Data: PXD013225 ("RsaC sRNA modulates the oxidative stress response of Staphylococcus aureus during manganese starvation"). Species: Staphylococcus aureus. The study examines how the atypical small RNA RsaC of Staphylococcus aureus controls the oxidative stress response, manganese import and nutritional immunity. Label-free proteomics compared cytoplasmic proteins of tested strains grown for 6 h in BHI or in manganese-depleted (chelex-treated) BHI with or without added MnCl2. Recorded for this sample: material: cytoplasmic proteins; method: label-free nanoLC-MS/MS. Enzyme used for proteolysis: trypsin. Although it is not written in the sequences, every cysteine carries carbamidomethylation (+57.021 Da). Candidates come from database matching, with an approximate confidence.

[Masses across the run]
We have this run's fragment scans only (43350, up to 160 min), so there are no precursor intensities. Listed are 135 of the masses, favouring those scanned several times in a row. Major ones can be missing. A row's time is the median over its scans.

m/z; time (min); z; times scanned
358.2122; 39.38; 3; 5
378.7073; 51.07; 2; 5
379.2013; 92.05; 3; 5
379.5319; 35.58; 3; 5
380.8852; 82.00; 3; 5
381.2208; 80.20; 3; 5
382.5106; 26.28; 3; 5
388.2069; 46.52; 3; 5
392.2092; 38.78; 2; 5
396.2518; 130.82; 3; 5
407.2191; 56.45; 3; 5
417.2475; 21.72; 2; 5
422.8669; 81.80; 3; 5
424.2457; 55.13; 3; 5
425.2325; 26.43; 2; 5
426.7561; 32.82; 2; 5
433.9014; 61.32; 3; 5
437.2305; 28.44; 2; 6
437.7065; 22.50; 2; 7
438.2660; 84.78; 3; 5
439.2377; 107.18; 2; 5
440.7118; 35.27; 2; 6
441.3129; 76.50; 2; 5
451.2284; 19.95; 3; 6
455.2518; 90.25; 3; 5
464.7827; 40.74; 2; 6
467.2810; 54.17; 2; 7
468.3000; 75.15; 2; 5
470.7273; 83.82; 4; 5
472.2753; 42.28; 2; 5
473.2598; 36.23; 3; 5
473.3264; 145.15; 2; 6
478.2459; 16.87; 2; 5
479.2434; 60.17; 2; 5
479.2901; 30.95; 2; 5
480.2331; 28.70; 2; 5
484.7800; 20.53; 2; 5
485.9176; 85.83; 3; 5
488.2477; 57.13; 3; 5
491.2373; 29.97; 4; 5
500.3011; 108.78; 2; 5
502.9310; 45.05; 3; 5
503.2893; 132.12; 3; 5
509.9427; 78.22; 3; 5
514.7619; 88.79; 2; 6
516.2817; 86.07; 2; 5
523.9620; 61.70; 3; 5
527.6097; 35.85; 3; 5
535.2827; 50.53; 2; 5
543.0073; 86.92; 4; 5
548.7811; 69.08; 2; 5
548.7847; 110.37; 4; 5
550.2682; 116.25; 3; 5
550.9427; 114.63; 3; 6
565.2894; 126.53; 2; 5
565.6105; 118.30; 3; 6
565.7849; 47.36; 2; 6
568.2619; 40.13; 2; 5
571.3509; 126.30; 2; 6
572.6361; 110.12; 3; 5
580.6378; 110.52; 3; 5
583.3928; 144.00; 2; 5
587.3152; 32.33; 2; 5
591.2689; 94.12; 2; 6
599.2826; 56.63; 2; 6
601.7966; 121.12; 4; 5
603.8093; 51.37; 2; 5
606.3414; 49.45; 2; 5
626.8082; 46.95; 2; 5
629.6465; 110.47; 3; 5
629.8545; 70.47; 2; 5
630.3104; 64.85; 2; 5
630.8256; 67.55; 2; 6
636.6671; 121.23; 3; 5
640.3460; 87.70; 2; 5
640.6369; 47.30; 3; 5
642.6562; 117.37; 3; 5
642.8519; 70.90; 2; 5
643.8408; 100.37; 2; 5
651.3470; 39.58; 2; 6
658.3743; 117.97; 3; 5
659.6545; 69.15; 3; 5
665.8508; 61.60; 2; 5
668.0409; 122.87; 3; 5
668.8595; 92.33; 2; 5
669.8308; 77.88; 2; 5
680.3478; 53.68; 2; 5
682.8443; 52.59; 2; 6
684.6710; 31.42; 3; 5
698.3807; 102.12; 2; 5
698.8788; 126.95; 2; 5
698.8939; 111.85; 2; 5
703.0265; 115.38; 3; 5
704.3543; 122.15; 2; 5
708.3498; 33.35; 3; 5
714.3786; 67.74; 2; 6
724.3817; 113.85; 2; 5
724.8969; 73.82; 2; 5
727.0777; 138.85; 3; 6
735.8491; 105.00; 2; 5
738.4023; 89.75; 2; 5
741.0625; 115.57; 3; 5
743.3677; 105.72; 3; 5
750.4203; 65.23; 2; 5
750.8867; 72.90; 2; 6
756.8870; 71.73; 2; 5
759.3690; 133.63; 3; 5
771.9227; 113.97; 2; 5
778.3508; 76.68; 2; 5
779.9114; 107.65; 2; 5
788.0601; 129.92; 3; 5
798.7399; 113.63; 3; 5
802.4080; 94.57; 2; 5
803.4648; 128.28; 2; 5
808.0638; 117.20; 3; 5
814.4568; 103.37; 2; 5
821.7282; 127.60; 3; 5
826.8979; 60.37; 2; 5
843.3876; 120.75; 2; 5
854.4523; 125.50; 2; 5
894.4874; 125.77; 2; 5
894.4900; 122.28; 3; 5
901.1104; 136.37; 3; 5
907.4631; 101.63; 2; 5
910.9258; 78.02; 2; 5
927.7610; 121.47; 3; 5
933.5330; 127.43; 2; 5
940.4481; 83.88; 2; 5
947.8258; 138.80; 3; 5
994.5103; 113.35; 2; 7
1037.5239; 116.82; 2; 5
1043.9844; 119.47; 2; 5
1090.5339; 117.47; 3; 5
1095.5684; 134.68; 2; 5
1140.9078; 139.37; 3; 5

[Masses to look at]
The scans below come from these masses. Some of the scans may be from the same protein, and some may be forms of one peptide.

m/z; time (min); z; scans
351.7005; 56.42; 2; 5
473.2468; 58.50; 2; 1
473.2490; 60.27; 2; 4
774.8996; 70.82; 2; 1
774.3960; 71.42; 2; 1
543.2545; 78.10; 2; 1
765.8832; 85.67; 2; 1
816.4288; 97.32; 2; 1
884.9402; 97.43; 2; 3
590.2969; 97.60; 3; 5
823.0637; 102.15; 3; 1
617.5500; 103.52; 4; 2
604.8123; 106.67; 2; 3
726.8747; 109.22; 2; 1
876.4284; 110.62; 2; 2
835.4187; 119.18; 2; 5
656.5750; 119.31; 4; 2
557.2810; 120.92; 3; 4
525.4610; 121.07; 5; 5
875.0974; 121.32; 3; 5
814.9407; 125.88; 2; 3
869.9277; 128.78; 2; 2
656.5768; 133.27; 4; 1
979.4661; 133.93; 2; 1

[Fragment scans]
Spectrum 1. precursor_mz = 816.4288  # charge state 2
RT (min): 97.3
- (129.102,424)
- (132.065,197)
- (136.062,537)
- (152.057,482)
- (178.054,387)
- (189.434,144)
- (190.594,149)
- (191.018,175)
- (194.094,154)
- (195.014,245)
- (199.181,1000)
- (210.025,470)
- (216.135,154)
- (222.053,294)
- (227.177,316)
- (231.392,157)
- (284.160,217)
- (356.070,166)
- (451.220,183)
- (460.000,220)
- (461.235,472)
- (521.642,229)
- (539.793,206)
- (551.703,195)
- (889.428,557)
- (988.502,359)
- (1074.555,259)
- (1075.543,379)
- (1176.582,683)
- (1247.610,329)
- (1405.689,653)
Top candidate: LIGTATSVDEAIANEK
Confidence: 0.90
Ions assigned:
mz,ion
129.102,y1-18
199.181,a2
227.177,b2
461.235,y4
889.428,y8
988.502,y9
1075.543,y10
1176.582,y11
1247.610,y12
1405.689,y14

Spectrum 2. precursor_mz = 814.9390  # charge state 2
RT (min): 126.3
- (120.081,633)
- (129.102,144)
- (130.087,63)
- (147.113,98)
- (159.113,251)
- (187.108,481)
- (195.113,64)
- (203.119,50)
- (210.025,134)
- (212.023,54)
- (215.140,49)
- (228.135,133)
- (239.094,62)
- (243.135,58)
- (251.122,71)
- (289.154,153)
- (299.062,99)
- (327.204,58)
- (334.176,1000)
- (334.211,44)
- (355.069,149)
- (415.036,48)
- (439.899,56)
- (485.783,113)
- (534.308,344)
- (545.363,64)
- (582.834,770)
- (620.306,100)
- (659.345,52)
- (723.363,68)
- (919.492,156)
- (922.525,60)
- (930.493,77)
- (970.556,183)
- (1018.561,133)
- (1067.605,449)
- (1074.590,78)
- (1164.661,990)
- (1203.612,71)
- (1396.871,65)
Top candidate: SVFMPPPNVDSIVVK
Confidence: 0.99
Ions assigned:
mz,ion
120.081,immonium F
129.102,y1-18
130.087,y1-17
147.113,y1
159.113,a2
187.108,b2
195.113,internal PP
334.176,b3
485.783,y9^2+
534.308,y10^2+
545.363,y5
582.834,y11^2+
620.306,internal PPPNVD
970.556,y9
1067.605,y10
1164.661,y11

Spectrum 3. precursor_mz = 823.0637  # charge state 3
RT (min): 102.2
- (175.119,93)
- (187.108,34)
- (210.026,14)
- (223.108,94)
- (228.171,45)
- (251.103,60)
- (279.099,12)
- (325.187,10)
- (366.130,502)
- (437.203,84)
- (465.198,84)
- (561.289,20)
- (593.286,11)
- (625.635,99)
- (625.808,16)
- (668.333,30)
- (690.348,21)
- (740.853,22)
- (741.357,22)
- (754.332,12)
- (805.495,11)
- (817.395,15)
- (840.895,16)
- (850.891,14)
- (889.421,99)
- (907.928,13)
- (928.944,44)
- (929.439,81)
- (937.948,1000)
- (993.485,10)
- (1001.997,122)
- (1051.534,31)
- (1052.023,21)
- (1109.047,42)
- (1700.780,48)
Top candidate: SYDVKPPAETEEQREAYLADR
Confidence: 0.99
Ions assigned:
mz,ion
175.119,y1
223.108,a2
228.171,internal VK
251.103,b2
279.099,internal YD
366.130,b3
437.203,a4
465.198,b4
561.289,y9^2+
625.808,y10^2+
690.348,b6
740.853,y12^2+
741.357,y12^2+ M+1
817.395,prec-17^3+
840.895,y14^2+
889.421,y15^2+
928.944,y16-18^2+
929.439,y16-17^2+
937.948,y16^2+
993.485,y17-17^2+
1001.997,y17^2+
1051.534,y18^2+
1109.047,y19^2+

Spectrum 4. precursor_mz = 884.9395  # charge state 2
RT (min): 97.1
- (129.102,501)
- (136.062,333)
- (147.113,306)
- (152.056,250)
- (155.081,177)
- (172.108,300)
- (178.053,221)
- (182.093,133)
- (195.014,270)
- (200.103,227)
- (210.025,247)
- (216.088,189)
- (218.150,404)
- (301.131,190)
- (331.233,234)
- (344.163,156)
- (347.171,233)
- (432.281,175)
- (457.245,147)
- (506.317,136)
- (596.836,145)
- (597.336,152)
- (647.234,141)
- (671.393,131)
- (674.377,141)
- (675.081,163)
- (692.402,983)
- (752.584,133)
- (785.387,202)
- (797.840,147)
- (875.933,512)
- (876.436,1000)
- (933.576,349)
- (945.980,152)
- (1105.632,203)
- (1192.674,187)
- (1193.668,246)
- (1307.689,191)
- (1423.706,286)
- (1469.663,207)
Top candidate: QAFDDSGDLKPYTIAK
Confidence: 0.99
Ions assigned:
mz,ion
129.102,y1-18
147.113,y1
172.108,a2
182.093,b2-18
200.103,b2
218.150,y2
331.233,y3
347.171,b3
432.281,y4
596.836,y11^2+
597.336,y11^2+ M+1
647.234,b6-17
674.377,y6-18
692.402,y6
785.387,y14^2+
875.933,prec-18^2+
876.436,prec-17^2+
933.576,y8
1105.632,y10
1192.674,y11
1193.668,y11 M+1
1307.689,y12

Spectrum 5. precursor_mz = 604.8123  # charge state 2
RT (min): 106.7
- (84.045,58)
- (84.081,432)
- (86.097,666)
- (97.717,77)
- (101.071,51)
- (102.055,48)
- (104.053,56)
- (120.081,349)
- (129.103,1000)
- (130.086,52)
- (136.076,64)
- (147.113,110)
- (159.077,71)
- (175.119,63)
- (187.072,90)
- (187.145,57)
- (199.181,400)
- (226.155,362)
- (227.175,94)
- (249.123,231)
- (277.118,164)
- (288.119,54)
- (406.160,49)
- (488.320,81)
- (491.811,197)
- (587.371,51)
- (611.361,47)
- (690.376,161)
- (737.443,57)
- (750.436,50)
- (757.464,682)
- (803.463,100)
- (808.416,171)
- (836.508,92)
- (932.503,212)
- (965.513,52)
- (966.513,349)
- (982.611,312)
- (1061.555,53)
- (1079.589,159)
Top candidate: FEELSDSLIR
Confidence: 0.90
Ions assigned:
mz,ion
84.045,immonium E-18
86.097,immonium L/I
102.055,immonium E
120.081,immonium F
175.119,y1
249.123,a2
277.118,b2
406.160,b3
488.320,y4
690.376,y6
803.463,y7
932.503,y8
1061.555,y9

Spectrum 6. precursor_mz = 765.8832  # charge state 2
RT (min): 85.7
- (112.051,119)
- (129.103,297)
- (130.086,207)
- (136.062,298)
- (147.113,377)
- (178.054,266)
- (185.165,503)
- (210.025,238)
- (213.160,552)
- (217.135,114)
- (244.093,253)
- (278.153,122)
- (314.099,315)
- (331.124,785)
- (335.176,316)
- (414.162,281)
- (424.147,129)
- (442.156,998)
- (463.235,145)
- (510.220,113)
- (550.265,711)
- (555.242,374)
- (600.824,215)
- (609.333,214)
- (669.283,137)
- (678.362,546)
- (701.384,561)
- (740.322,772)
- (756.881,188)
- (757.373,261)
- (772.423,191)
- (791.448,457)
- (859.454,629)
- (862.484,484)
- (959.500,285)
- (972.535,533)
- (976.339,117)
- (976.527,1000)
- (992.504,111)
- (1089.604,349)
Top candidate: [Gln->pyro-Glu]-QSDQLNALKSQGMK
Confidence: 0.99
Ions assigned:
mz,ion
129.103,y1-18
130.086,y1-17
147.113,y1
244.093,internal DQ
278.153,y2
314.099,b3
331.124,internal SDQ
335.176,y3
414.162,a4
424.147,b4-18
442.156,b4
463.235,y4
550.265,y5
555.242,b5
600.824,y11-17^2+
609.333,y11^2+
669.283,b6
678.362,y6
740.322,b7
756.881,prec-18^2+
757.373,prec-17^2+
791.448,y7
862.484,y8
959.500,y9-17
976.527,y9
1089.604,y10

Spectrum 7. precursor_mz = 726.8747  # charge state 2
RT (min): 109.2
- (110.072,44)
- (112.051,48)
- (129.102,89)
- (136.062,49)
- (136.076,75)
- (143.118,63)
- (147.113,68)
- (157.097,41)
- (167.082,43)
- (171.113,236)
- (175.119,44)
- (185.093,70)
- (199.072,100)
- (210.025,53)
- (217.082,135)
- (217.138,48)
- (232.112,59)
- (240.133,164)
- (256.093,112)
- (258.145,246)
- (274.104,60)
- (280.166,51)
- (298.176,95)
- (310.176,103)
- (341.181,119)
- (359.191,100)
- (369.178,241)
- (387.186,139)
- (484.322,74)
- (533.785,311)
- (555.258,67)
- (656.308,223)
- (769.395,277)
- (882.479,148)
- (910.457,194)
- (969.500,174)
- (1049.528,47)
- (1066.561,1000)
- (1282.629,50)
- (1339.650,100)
Top candidate: LGSEPSIITNMYK
Confidence: 0.99
Ions assigned:
mz,ion
129.102,y1-18
136.076,immonium Y
143.118,a2
147.113,y1
157.097,internal PS-28
167.082,internal PS-18
171.113,b2
185.093,internal PS
199.072,internal SE-18
217.082,internal SE
240.133,b3-18
256.093,internal GSE-18
258.145,b3
274.104,internal GSE
280.166,internal PSI-18
298.176,internal PSI
310.176,y2
359.191,a4
369.178,b4-18
387.186,b4
533.785,y9^2+
555.258,y4
656.308,y5
769.395,y6
882.479,y7
969.500,y8
1049.528,y9-17
1066.561,y9
1282.629,y11
1339.650,y12

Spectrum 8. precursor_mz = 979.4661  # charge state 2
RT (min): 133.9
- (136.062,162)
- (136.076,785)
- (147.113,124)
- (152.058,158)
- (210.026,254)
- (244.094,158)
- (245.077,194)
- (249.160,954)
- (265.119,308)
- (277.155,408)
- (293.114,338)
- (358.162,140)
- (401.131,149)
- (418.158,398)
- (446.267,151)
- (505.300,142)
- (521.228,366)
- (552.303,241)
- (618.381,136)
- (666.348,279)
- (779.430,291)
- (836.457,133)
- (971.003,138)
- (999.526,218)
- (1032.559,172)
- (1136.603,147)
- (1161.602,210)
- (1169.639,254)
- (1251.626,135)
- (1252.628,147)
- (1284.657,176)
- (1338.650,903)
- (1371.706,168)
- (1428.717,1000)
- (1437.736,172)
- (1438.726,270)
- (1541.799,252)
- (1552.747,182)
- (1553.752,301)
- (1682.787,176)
Top candidate: YLEDVSDEDIINYEIK
Confidence: 0.99
Ions assigned:
mz,ion
136.076,immonium Y
147.113,y1
245.077,internal ED
249.160,a2
265.119,internal YE-28
277.155,b2
293.114,internal YE
358.162,internal LED
521.228,b4
552.303,y4
666.348,y5
779.430,y6
1136.603,y9
1251.626,y10
1252.628,y10 M+1
1338.650,y11
1437.736,y12
1552.747,y13
1553.752,y13 M+1
Another precursor seems to contribute: SSNEIGSDGLYNYISAIR (2+), giving b4 418.158, y8 999.526, y10 1169.639, y11 1284.657, y12 1371.706, y13 1428.717, y14 1541.799

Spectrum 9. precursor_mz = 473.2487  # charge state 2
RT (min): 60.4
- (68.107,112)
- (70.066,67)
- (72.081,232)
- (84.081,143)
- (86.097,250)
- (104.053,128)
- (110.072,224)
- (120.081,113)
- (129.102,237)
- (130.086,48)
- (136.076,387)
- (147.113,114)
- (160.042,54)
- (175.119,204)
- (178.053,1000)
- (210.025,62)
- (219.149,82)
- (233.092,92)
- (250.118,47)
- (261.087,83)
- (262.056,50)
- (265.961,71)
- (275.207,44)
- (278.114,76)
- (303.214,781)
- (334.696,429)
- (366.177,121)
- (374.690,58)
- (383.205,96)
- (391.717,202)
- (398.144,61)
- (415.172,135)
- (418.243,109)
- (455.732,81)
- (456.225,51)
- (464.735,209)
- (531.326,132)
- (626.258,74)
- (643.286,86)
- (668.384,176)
Top candidate: YNHLDKR
Confidence: 0.99
Ions assigned:
mz,ion
84.081,immonium K-17
86.097,immonium L/I
110.072,immonium H
136.076,immonium Y
175.119,y1
250.118,a2
261.087,b2-17
278.114,b2
303.214,y2
334.696,y5^2+
366.177,internal HLD
383.205,y6-17^2+
391.717,y6^2+
398.144,b3-17
415.172,b3
418.243,y3
464.735,prec-17^2+
531.326,y4
626.258,b5-17
643.286,b5
668.384,y5

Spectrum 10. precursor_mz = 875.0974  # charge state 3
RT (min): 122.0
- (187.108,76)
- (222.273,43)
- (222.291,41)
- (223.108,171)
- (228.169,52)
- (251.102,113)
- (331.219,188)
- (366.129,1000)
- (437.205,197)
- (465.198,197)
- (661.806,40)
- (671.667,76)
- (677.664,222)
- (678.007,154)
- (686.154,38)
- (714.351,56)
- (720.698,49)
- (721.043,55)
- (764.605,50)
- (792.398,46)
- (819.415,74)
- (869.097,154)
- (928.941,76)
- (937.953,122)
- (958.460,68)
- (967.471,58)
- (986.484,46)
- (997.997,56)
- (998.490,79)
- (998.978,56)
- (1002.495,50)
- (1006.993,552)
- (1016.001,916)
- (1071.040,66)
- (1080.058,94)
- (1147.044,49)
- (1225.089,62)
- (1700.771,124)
Relative to scan 3, this peptide measures about 156.10 Da heavier. Recurring here: scan 3's b2, b3 and b4. Moved by the same mass, divided by the ion's charge: scan 3's y1 to 331.219 (y2 here), y15^2+ to 967.471 (y16^2+ here), y16^2+ to 1016.001 (y17^2+ here), y17^2+ to 1080.058 (y18^2+ here).
Top candidate: SYDVKPPAETEEQREAYLADRR
Confidence: 0.90
Ions assigned:
mz,ion
223.108,a2
228.169,internal VK
251.102,b2
331.219,y2
366.129,b3
437.205,a4
465.198,b4
869.097,prec-18^3+
958.460,y16-18^2+
967.471,y16^2+
1006.993,y17-18^2+
1016.001,y17^2+
1071.040,y18-18^2+
1080.058,y18^2+
1147.044,b20^2+
1225.089,b21^2+

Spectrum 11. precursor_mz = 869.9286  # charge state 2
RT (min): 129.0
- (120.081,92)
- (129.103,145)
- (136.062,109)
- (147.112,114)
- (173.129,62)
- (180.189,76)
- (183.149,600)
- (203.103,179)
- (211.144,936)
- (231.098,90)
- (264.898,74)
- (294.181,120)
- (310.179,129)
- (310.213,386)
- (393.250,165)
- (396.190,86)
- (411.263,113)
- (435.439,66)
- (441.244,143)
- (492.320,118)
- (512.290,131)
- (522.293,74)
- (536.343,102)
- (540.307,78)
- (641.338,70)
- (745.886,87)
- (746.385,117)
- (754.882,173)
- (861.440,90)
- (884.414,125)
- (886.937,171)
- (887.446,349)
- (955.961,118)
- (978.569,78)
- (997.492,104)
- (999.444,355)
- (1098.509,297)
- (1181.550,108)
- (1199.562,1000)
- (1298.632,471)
Top candidate: TEPLVTVDNEEAFFK
Confidence: 0.99
Ions assigned:
mz,ion
120.081,immonium F
129.103,y1-18
147.112,y1
183.149,internal PL-28
203.103,a2
211.144,internal PL
231.098,b2
294.181,y2
310.213,internal PLV
411.263,internal PLVT
441.244,y3
512.290,y4
522.293,b5-18
540.307,b5
641.338,b6
745.886,y13-18^2+
746.385,y13-17^2+
754.882,y13^2+
884.414,y7
999.444,y8
1098.509,b10
1181.550,y10-18
1199.562,y10
1298.632,b12

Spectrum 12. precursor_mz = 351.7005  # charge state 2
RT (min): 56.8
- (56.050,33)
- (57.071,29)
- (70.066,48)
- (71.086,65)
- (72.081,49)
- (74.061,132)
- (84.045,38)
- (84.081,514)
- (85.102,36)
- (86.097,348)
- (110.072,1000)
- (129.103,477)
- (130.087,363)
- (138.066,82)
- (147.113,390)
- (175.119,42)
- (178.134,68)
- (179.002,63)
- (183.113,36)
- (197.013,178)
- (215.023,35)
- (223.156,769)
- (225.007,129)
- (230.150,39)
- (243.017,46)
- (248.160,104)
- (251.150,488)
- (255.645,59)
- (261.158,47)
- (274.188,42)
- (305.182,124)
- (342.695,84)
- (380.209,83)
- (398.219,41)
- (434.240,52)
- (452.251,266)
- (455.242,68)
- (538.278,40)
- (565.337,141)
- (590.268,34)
Top candidate: no peptide assigned

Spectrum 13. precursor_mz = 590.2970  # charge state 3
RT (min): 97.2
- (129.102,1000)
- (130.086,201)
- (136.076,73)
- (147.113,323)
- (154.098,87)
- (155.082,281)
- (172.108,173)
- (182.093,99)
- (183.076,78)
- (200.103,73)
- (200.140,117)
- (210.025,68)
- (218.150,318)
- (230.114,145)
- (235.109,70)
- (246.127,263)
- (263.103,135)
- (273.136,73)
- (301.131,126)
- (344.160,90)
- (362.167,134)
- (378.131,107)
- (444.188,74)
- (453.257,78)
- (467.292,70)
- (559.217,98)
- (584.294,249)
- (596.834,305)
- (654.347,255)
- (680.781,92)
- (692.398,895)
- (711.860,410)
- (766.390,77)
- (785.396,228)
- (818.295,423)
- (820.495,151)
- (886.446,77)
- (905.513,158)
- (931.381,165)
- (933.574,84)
The same neutral mass as scan 4, in a different charge state and at about the same time. Recurring here: scan 4's b2, y1, y2, y6, y8, y11^2+ and y14^2+.
Top candidate: QAFDDSGDLKPYTIAK
Confidence: 0.99
Ions assigned:
mz,ion
129.102,y1-18
130.086,y1-17
136.076,immonium Y
147.113,y1
172.108,a2
182.093,b2-18
183.076,b2-17
200.103,b2
200.140,y2-18
218.150,y2
235.109,internal FD-28
263.103,internal FD
378.131,internal FDD
444.188,b4-18
467.292,y8^2+
559.217,b5-18
584.294,prec-18^3+
596.834,y11^2+
654.347,y12^2+
692.398,y6
711.860,y13^2+
785.396,y14^2+
818.295,b8-18
820.495,y7
931.381,b9-18
933.574,y8

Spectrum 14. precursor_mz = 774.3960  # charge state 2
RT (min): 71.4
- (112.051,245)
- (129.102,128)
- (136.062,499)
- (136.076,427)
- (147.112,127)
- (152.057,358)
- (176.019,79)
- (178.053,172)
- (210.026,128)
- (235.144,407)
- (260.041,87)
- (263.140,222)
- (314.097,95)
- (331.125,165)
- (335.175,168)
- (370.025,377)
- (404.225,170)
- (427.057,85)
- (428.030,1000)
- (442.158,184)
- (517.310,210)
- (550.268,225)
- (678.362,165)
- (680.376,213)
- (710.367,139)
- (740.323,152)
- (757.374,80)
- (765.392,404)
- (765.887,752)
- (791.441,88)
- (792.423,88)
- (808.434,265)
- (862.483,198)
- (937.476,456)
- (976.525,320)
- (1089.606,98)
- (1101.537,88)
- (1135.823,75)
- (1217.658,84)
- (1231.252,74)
Against scan 6, the neutral mass is about 17.03 Da heavier. The peaks in common include that scan's y1, y3, y5, y6, y7, y8, y9 and y10. Shifted by that mass: that scan's b3 to 331.125.
Top candidate: QSDQLNALKSQGMK
Confidence: 0.99
Ions assigned:
mz,ion
129.102,y1-18
147.112,y1
314.097,b3-17
331.125,b3
335.175,y3
442.158,b4-17
550.268,y5
678.362,y6
710.367,y13^2+
740.323,b7-17
765.392,prec-18^2+
765.887,prec-17^2+
791.441,y7
862.483,y8
976.525,y9
1089.606,y10
1217.658,y11

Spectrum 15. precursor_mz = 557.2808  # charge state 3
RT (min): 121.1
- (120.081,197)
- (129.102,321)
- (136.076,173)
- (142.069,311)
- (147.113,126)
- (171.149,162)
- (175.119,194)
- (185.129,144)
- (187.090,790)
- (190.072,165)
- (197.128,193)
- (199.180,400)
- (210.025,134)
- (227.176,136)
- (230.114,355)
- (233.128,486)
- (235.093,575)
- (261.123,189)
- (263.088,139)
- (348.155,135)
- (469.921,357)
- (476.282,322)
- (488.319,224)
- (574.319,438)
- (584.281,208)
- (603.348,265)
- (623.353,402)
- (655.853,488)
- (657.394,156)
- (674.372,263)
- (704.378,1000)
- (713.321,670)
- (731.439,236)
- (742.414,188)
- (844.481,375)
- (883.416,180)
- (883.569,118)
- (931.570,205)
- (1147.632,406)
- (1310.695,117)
Top candidate: MMPYSESLKDTLVR
Confidence: 0.99
Ions assigned:
mz,ion
136.076,immonium Y
175.119,y1
235.093,a2
263.088,b2
348.155,internal PYS
469.921,y12^3+
488.319,y4
574.319,y10^2+
603.348,y5
655.853,y11^2+
704.378,y12^2+
731.439,y6
1147.632,y10
1310.695,y11
Another precursor seems to contribute: RPNTDELGLEELGVK (3+), giving y1 147.113, b5 584.281, y6 674.372, b6 713.321, y8 844.481

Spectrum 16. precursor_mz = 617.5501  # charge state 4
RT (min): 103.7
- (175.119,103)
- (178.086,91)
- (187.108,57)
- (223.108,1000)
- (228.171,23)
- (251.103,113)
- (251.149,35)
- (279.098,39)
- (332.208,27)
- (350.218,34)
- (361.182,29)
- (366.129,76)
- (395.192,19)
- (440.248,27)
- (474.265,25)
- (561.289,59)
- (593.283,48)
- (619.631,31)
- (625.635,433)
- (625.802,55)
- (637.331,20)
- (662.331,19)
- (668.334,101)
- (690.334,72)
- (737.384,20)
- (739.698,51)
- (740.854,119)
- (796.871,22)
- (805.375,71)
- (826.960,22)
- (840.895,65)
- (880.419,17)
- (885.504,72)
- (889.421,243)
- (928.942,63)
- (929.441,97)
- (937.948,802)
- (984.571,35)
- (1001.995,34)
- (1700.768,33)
Same neutral mass as scan 3, in a different charge state, but 2 min later. Recurring here: scan 3's b3, y1, y9^2+, y12^2+, y14^2+, y15^2+, y16^2+ and y17^2+.
Top candidate: SYDVKPPAETEEQREAYLADR
Confidence: 0.99
Ions assigned:
mz,ion
175.119,y1
223.108,a2
228.171,internal VK
251.103,b2
279.098,internal YD
361.182,y3
366.129,b3
395.192,internal PPAE
440.248,internal DVKP
474.265,y4
561.289,y9^2+
625.635,y16^3+
637.331,y5
668.334,y17^3+
739.698,y19^3+
740.854,y12^2+
796.871,y13-17^2+
805.375,y13^2+
840.895,y14^2+
880.419,b15^2+
889.421,y15^2+
928.942,y16-18^2+
929.441,y16-17^2+
937.948,y16^2+
1001.995,y17^2+

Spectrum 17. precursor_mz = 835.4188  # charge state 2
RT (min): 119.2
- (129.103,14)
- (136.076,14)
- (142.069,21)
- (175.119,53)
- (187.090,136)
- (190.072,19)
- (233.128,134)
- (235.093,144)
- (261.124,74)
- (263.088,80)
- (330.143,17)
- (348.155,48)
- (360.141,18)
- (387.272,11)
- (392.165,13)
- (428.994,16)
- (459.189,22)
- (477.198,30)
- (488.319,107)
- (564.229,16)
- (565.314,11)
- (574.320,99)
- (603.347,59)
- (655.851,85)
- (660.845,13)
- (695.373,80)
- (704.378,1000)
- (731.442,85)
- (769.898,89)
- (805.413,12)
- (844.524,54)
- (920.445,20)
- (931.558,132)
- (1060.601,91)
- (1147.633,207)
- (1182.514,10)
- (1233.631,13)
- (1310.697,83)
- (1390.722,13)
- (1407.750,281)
The same neutral mass as scan 15, in a different charge state, but 2 min earlier. Recurring here: that scan's y4, y5, y6, y10, y10^2+, y11, y11^2+ and y12^2+.
Top candidate: MMPYSESLKDTLVR
Confidence: 0.99
Ions assigned:
mz,ion
136.076,immonium Y
175.119,y1
233.128,internal PY-28
235.093,a2
261.124,internal PY
263.088,b2
330.143,internal PYS-18
348.155,internal PYS
360.141,b3
387.272,y3
392.165,internal MPY
477.198,internal PYSE
488.319,y4
564.229,internal PYSES
565.314,y10-18^2+
574.320,y10^2+
603.347,y5
655.851,y11^2+
695.373,y12-18^2+
704.378,y12^2+
731.442,y6
769.898,y13^2+
844.524,y7
931.558,y8
1060.601,y9
1147.633,y10
1182.514,b10
1310.697,y11
1390.722,y12-17
1407.750,y12

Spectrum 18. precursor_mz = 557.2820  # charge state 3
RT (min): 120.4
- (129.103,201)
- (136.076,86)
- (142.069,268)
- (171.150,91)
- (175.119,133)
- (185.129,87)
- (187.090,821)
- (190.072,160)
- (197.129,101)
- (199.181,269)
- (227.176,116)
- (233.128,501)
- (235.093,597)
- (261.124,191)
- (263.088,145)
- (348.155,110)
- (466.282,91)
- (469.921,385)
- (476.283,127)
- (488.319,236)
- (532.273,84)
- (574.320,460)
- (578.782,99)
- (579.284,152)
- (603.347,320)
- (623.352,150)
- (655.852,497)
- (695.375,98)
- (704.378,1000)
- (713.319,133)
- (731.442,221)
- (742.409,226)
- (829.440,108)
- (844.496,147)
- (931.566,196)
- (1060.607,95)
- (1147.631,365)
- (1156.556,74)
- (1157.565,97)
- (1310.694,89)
The same neutral mass as scan 17, in a different charge state. Shared peaks include that scan's y6, y8, y9, y10, y10^2+, y11, y11^2+ and y12^2+.
Top candidate: MMPYSESLKDTLVR
Confidence: 0.99
Ions assigned:
mz,ion
136.076,immonium Y
175.119,y1
233.128,internal PY-28
235.093,a2
261.124,internal PY
263.088,b2
348.155,internal PYS
466.282,y8^2+
469.921,y12^3+
488.319,y4
574.320,y10^2+
603.347,y5
655.852,y11^2+
695.375,y12-18^2+
704.378,y12^2+
731.442,y6
931.566,y8
1060.607,y9
1147.631,y10
1310.694,y11

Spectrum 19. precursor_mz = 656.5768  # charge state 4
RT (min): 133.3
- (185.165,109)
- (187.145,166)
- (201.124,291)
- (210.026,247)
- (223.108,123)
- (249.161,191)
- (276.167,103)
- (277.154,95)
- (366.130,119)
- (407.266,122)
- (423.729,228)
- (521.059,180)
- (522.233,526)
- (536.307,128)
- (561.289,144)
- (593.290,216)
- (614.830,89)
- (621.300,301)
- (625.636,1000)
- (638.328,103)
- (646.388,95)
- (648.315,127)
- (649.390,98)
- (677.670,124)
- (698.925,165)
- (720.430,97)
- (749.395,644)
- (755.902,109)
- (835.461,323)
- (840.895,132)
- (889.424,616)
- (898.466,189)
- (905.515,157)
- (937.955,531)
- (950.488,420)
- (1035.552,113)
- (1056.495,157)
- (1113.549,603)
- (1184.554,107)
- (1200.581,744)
Relative to scan 16, this peptide measures about 156.11 Da heavier. Shared peaks include scan 16's y9^2+, y14^2+, y15^2+, y16^2+ and y16^3+. Shifted by that mass: that scan's b3 to 522.233 (b4 here).
Top candidate: RSYDVKPPAETEEQREAYLADR
Confidence: 0.90
Ions assigned:
mz,ion
249.161,internal YL-28
277.154,internal YL
366.130,internal SYD
423.729,b7^2+
522.233,b4
561.289,y9^2+
593.290,y15^3+
621.300,b5
625.636,y16^3+
749.395,b6
840.895,y14^2+
889.424,y15^2+
937.955,y16^2+

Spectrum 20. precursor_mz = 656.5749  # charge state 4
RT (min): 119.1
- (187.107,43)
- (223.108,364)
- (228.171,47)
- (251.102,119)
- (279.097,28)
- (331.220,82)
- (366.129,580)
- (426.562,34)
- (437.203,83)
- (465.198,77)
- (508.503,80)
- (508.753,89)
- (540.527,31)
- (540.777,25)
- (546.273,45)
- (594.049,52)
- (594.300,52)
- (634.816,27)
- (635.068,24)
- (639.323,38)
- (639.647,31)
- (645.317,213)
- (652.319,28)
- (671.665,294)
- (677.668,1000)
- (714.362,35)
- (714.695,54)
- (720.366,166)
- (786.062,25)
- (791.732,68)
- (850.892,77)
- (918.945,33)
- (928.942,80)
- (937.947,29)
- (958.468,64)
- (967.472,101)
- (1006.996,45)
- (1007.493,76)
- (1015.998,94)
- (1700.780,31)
Same neutral mass as scan 10, at another charge, but 3 min earlier. Shared peaks include that scan's b2, b3, b4, y2, y16^2+ and y17^2+.
Top candidate: SYDVKPPAETEEQREAYLADRR
Confidence: 0.90
Ions assigned:
mz,ion
223.108,a2
228.171,internal VK
251.102,b2
279.097,internal YD
331.220,y2
366.129,b3
426.562,y10^3+
437.203,a4
465.198,b4
546.273,y13^3+
594.049,y20^4+
594.300,y20^4+ M+1
634.816,y21^4+
635.068,y21^4+ M+1
645.317,y16^3+
652.319,prec-17^4+
677.668,y17^3+
720.366,y18^3+
791.732,y20^3+
918.945,y15^2+
958.468,y16-18^2+
967.472,y16^2+
1006.996,y17-18^2+
1007.493,y17-17^2+
1015.998,y17^2+

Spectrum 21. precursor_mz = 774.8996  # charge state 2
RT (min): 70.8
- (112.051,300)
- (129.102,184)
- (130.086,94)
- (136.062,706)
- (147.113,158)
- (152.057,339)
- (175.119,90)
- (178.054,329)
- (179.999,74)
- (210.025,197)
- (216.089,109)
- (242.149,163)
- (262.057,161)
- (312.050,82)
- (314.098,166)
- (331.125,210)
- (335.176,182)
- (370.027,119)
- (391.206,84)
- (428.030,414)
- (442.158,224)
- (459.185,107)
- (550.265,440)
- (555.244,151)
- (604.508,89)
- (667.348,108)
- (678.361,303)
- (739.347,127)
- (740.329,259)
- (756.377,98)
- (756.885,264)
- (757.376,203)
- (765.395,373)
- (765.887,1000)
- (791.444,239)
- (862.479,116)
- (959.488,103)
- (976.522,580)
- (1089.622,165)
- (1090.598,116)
Top candidate: QSDQLNALKSQGMK as its M+1 isotope
Confidence: 0.99
Ions assigned:
mz,ion
129.102,y1-18
130.086,y1-17
147.113,y1
242.149,internal QL
314.098,b3-17
331.125,b3
335.176,y3
442.158,b4-17
459.185,b4
550.265,y5
555.244,b5-17
678.361,y6
740.329,b7-17
765.395,prec-18^2+
765.887,prec-17^2+
791.444,y7
862.479,y8
959.488,y9-17
976.522,y9

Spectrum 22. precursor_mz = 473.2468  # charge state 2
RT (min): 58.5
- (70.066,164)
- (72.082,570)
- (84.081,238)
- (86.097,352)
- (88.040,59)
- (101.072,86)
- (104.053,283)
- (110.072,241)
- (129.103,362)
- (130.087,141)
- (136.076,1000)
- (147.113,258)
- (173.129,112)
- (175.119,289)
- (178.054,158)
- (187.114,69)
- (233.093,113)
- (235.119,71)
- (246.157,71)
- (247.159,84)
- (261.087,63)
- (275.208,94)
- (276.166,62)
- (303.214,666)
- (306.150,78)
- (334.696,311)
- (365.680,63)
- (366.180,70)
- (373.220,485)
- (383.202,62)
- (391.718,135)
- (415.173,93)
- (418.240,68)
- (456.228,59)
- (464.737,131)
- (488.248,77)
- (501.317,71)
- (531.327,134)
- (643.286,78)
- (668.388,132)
The same precursor as scan 9, but 2 min earlier. The peaks in common include scan 9's b5, y1, y2, y3, y4, y5, y5^2+ and y6^2+.
Top candidate: YNHLDKR
Confidence: 0.99
Ions assigned:
mz,ion
84.081,immonium K-17
86.097,immonium L/I
88.040,immonium D
110.072,immonium H
136.076,immonium Y
175.119,y1
261.087,b2-17
303.214,y2
334.696,y5^2+
366.180,internal HLD
383.202,y6-17^2+
391.718,y6^2+
415.173,b3
418.240,y3
464.737,prec-17^2+
531.327,y4
643.286,b5
668.388,y5

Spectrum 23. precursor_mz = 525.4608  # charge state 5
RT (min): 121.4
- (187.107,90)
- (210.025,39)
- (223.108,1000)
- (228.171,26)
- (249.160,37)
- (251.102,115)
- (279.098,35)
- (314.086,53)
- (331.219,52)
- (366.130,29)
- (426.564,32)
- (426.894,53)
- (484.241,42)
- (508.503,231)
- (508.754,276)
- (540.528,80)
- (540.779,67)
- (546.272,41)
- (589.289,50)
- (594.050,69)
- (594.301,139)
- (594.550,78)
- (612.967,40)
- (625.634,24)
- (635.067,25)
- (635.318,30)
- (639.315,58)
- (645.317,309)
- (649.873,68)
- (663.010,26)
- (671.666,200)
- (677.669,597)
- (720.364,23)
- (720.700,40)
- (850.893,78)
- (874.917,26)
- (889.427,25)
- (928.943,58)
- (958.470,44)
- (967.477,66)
Same neutral mass as scan 10, in a different charge state. Recurring here: scan 10's b2, b3, y2 and y16^2+.
Top candidate: SYDVKPPAETEEQREAYLADRR
Confidence: 0.90
Ions assigned:
mz,ion
223.108,a2
228.171,internal VK
251.102,b2
279.098,internal YD
331.219,y2
366.130,b3
426.564,y10^3+
546.272,y13^3+
589.289,y14^3+
612.967,y15^3+
645.317,y16^3+
677.669,y17^3+
720.364,y18^3+
720.700,y18^3+ M+1
874.917,y14-17^2+
958.470,y16-18^2+
967.477,y16^2+

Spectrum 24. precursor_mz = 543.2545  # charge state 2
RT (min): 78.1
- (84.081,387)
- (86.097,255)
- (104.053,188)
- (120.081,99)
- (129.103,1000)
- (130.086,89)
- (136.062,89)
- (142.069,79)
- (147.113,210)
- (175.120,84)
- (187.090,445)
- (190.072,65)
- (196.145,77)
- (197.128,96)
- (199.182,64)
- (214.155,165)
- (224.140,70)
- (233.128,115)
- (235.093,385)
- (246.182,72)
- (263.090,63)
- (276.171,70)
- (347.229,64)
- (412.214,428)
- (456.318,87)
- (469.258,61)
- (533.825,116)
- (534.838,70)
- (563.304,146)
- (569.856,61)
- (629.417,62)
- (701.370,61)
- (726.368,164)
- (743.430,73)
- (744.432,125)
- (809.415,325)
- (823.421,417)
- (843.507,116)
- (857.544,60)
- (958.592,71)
Compared with scan 15, the neutral mass is about 584.33 Da lighter. Recurring here: that scan's b2. Shifted by that mass, divided by the ion's charge: that scan's y6 to 147.113 (y1 here), y10 to 563.304 (y5 here), y11 to 726.368 (y6 here), y12^2+ to 412.214 (y7^2+ here).
Top candidate: MMPYSESLK
Confidence: 0.99
Ions assigned:
mz,ion
84.081,immonium K-17
86.097,immonium L/I
104.053,immonium M
129.103,y1-18
130.086,y1-17
147.113,y1
235.093,a2
263.090,b2
347.229,y3
412.214,y7^2+
563.304,y5
726.368,y6
823.421,y7

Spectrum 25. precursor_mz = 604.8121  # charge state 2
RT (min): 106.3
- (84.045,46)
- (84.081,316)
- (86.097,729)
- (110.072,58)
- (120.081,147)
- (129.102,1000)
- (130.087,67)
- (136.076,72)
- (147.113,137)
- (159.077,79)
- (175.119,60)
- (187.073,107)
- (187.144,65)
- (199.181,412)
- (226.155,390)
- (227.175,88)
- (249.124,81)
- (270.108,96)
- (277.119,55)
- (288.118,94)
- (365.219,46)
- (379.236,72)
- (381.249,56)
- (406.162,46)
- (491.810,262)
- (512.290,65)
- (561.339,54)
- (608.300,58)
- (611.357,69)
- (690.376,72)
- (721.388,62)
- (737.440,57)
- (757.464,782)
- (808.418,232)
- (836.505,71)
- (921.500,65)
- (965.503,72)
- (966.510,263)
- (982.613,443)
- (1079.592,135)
Top candidate: GETLSIQDFAK
Confidence: 0.99
Ions assigned:
mz,ion
84.045,immonium E-18
84.081,immonium K-17
86.097,immonium L/I
120.081,immonium F
129.102,y1-18
130.087,y1-17
147.113,y1
159.077,a2
187.073,b2
270.108,b3-18
288.118,b3
365.219,y3
608.300,y5
721.388,y6
808.418,y7
921.500,y8

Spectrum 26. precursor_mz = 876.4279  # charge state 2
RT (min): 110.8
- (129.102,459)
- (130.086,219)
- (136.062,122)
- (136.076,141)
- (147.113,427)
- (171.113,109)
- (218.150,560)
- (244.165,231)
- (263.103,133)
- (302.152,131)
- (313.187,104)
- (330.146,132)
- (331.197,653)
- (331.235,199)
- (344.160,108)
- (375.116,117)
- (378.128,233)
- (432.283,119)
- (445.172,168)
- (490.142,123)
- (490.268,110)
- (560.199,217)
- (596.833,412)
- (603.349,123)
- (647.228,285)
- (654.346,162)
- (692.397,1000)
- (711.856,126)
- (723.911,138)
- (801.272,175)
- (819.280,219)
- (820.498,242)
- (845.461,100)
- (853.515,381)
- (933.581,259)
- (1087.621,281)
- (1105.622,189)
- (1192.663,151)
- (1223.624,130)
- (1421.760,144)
Relative to scan 4, this peptide measures about 17.02 Da lighter. Recurring here: scan 4's y2, y3, y4, y6, y8, y10, y11 and y11^2+. Moved by the same mass: scan 4's b3 to 330.146.
Top candidate: [Gln->pyro-Glu]-QAFDDSGDLKPYTIAK
Confidence: 0.99
Ions assigned:
mz,ion
129.102,y1-18
130.086,y1-17
136.076,immonium Y
147.113,y1
218.150,y2
263.103,internal FD
302.152,a3
330.146,b3
331.235,y3
375.116,internal DDSG
378.128,internal FDD
432.283,y4
445.172,b4
490.268,internal KPYT
560.199,b5
596.833,y11^2+
647.228,b6
654.346,y12^2+
692.397,y6
711.856,y13^2+
801.272,b8-18
819.280,b8
820.498,y7
933.581,y8
1087.621,y10-18
1105.622,y10
1192.663,y11

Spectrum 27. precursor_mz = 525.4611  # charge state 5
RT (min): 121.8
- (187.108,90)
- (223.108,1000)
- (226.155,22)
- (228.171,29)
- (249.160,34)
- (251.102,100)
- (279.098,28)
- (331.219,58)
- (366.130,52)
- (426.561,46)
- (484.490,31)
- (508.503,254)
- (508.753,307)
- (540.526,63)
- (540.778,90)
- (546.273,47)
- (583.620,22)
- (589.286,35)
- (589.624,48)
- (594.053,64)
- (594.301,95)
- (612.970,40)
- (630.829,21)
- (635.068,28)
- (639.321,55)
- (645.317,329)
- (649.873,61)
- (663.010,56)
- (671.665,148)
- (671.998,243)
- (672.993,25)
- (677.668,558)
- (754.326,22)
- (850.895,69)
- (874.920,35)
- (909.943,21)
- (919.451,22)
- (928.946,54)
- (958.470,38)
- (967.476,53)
The same neutral mass as scan 10, in a different charge state and at about the same time. Recurring here: that scan's b2, b3, y2 and y16^2+.
Top candidate: SYDVKPPAETEEQREAYLADRR
Confidence: 0.90
Ions assigned:
mz,ion
223.108,a2
226.155,internal KP
228.171,internal VK
251.102,b2
279.098,internal YD
331.219,y2
366.130,b3
426.561,y10^3+
546.273,y13^3+
589.286,y14^3+
589.624,y14^3+ M+1
612.970,y15^3+
630.829,y10-17^2+
645.317,y16^3+
677.668,y17^3+
874.920,y14-17^2+
909.943,y15-18^2+
958.470,y16-18^2+
967.476,y16^2+

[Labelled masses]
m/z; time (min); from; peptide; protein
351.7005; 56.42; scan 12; unlabelled; -
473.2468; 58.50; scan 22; YNHLDKR; gpmA
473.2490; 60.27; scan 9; YNHLDKR; gpmA
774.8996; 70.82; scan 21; QSDQLNALKSQGMK as its M+1 isotope; Oxidoreductase ylbE (A0A224B1B6)
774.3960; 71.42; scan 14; QSDQLNALKSQGMK; Oxidoreductase ylbE (A0A224B1B6)
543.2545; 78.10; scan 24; MMPYSESLK; gpmA
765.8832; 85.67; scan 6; [Gln->pyro-Glu]-QSDQLNALKSQGMK; Oxidoreductase ylbE (A0A224B1B6)
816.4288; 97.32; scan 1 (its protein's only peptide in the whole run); LIGTATSVDEAIANEK; SA0781 (rests on one peptide)
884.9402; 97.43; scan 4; QAFDDSGDLKPYTIAK; Oxidoreductase ylbE (A0A224B1B6)
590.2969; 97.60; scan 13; QAFDDSGDLKPYTIAK; Oxidoreductase ylbE (A0A224B1B6)
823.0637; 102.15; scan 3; SYDVKPPAETEEQREAYLADR; gpmA
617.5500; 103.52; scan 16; SYDVKPPAETEEQREAYLADR; gpmA
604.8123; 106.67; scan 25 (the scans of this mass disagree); GETLSIQDFAK; rsmA
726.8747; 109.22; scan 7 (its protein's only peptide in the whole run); LGSEPSIITNMYK; Probable ergothioneine transporter EgtUBC (A0A8G2I1H2) (rests on one peptide)
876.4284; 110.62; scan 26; [Gln->pyro-Glu]-QAFDDSGDLKPYTIAK; Oxidoreductase ylbE (A0A224B1B6)
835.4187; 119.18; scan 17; MMPYSESLKDTLVR; gpmA
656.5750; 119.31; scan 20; SYDVKPPAETEEQREAYLADRR; gpmA
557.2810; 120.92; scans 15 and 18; MMPYSESLKDTLVR; gpmA
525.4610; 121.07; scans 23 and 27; SYDVKPPAETEEQREAYLADRR; gpmA
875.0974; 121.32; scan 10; SYDVKPPAETEEQREAYLADRR; gpmA
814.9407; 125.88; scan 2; SVFMPPPNVDSIVVK; rsmA
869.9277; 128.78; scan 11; TEPLVTVDNEEAFFK; rsmA
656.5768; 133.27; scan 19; RSYDVKPPAETEEQREAYLADR; gpmA
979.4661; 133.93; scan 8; YLEDVSDEDIINYEIK; gpmA

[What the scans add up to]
- Scans 2, 11 and 25: 3 peptides of Ribosomal RNA small subunit methyltransferase A (rsmA, Q932G1). These scans cover residues 195-209, 214-228 and 274-284 of its 297 residues.
- Scans 3, 8, 9, 10, 15, 16, 17, 18, 19, 20, 22, 23, 24 and 27: 7 peptides of 2,3-bisphosphoglycerate-dependent phosphoglycerate mutase (gpmA, P65708). These scans cover residues 115-158 and 192-207 of its 228 residues.
- Scans 4, 6, 13, 14, 21 and 26: 2 peptides of Oxidoreductase ylbE (A0A224B1B6). These scans cover residues 33-46 and 119-134 of its 221 residues.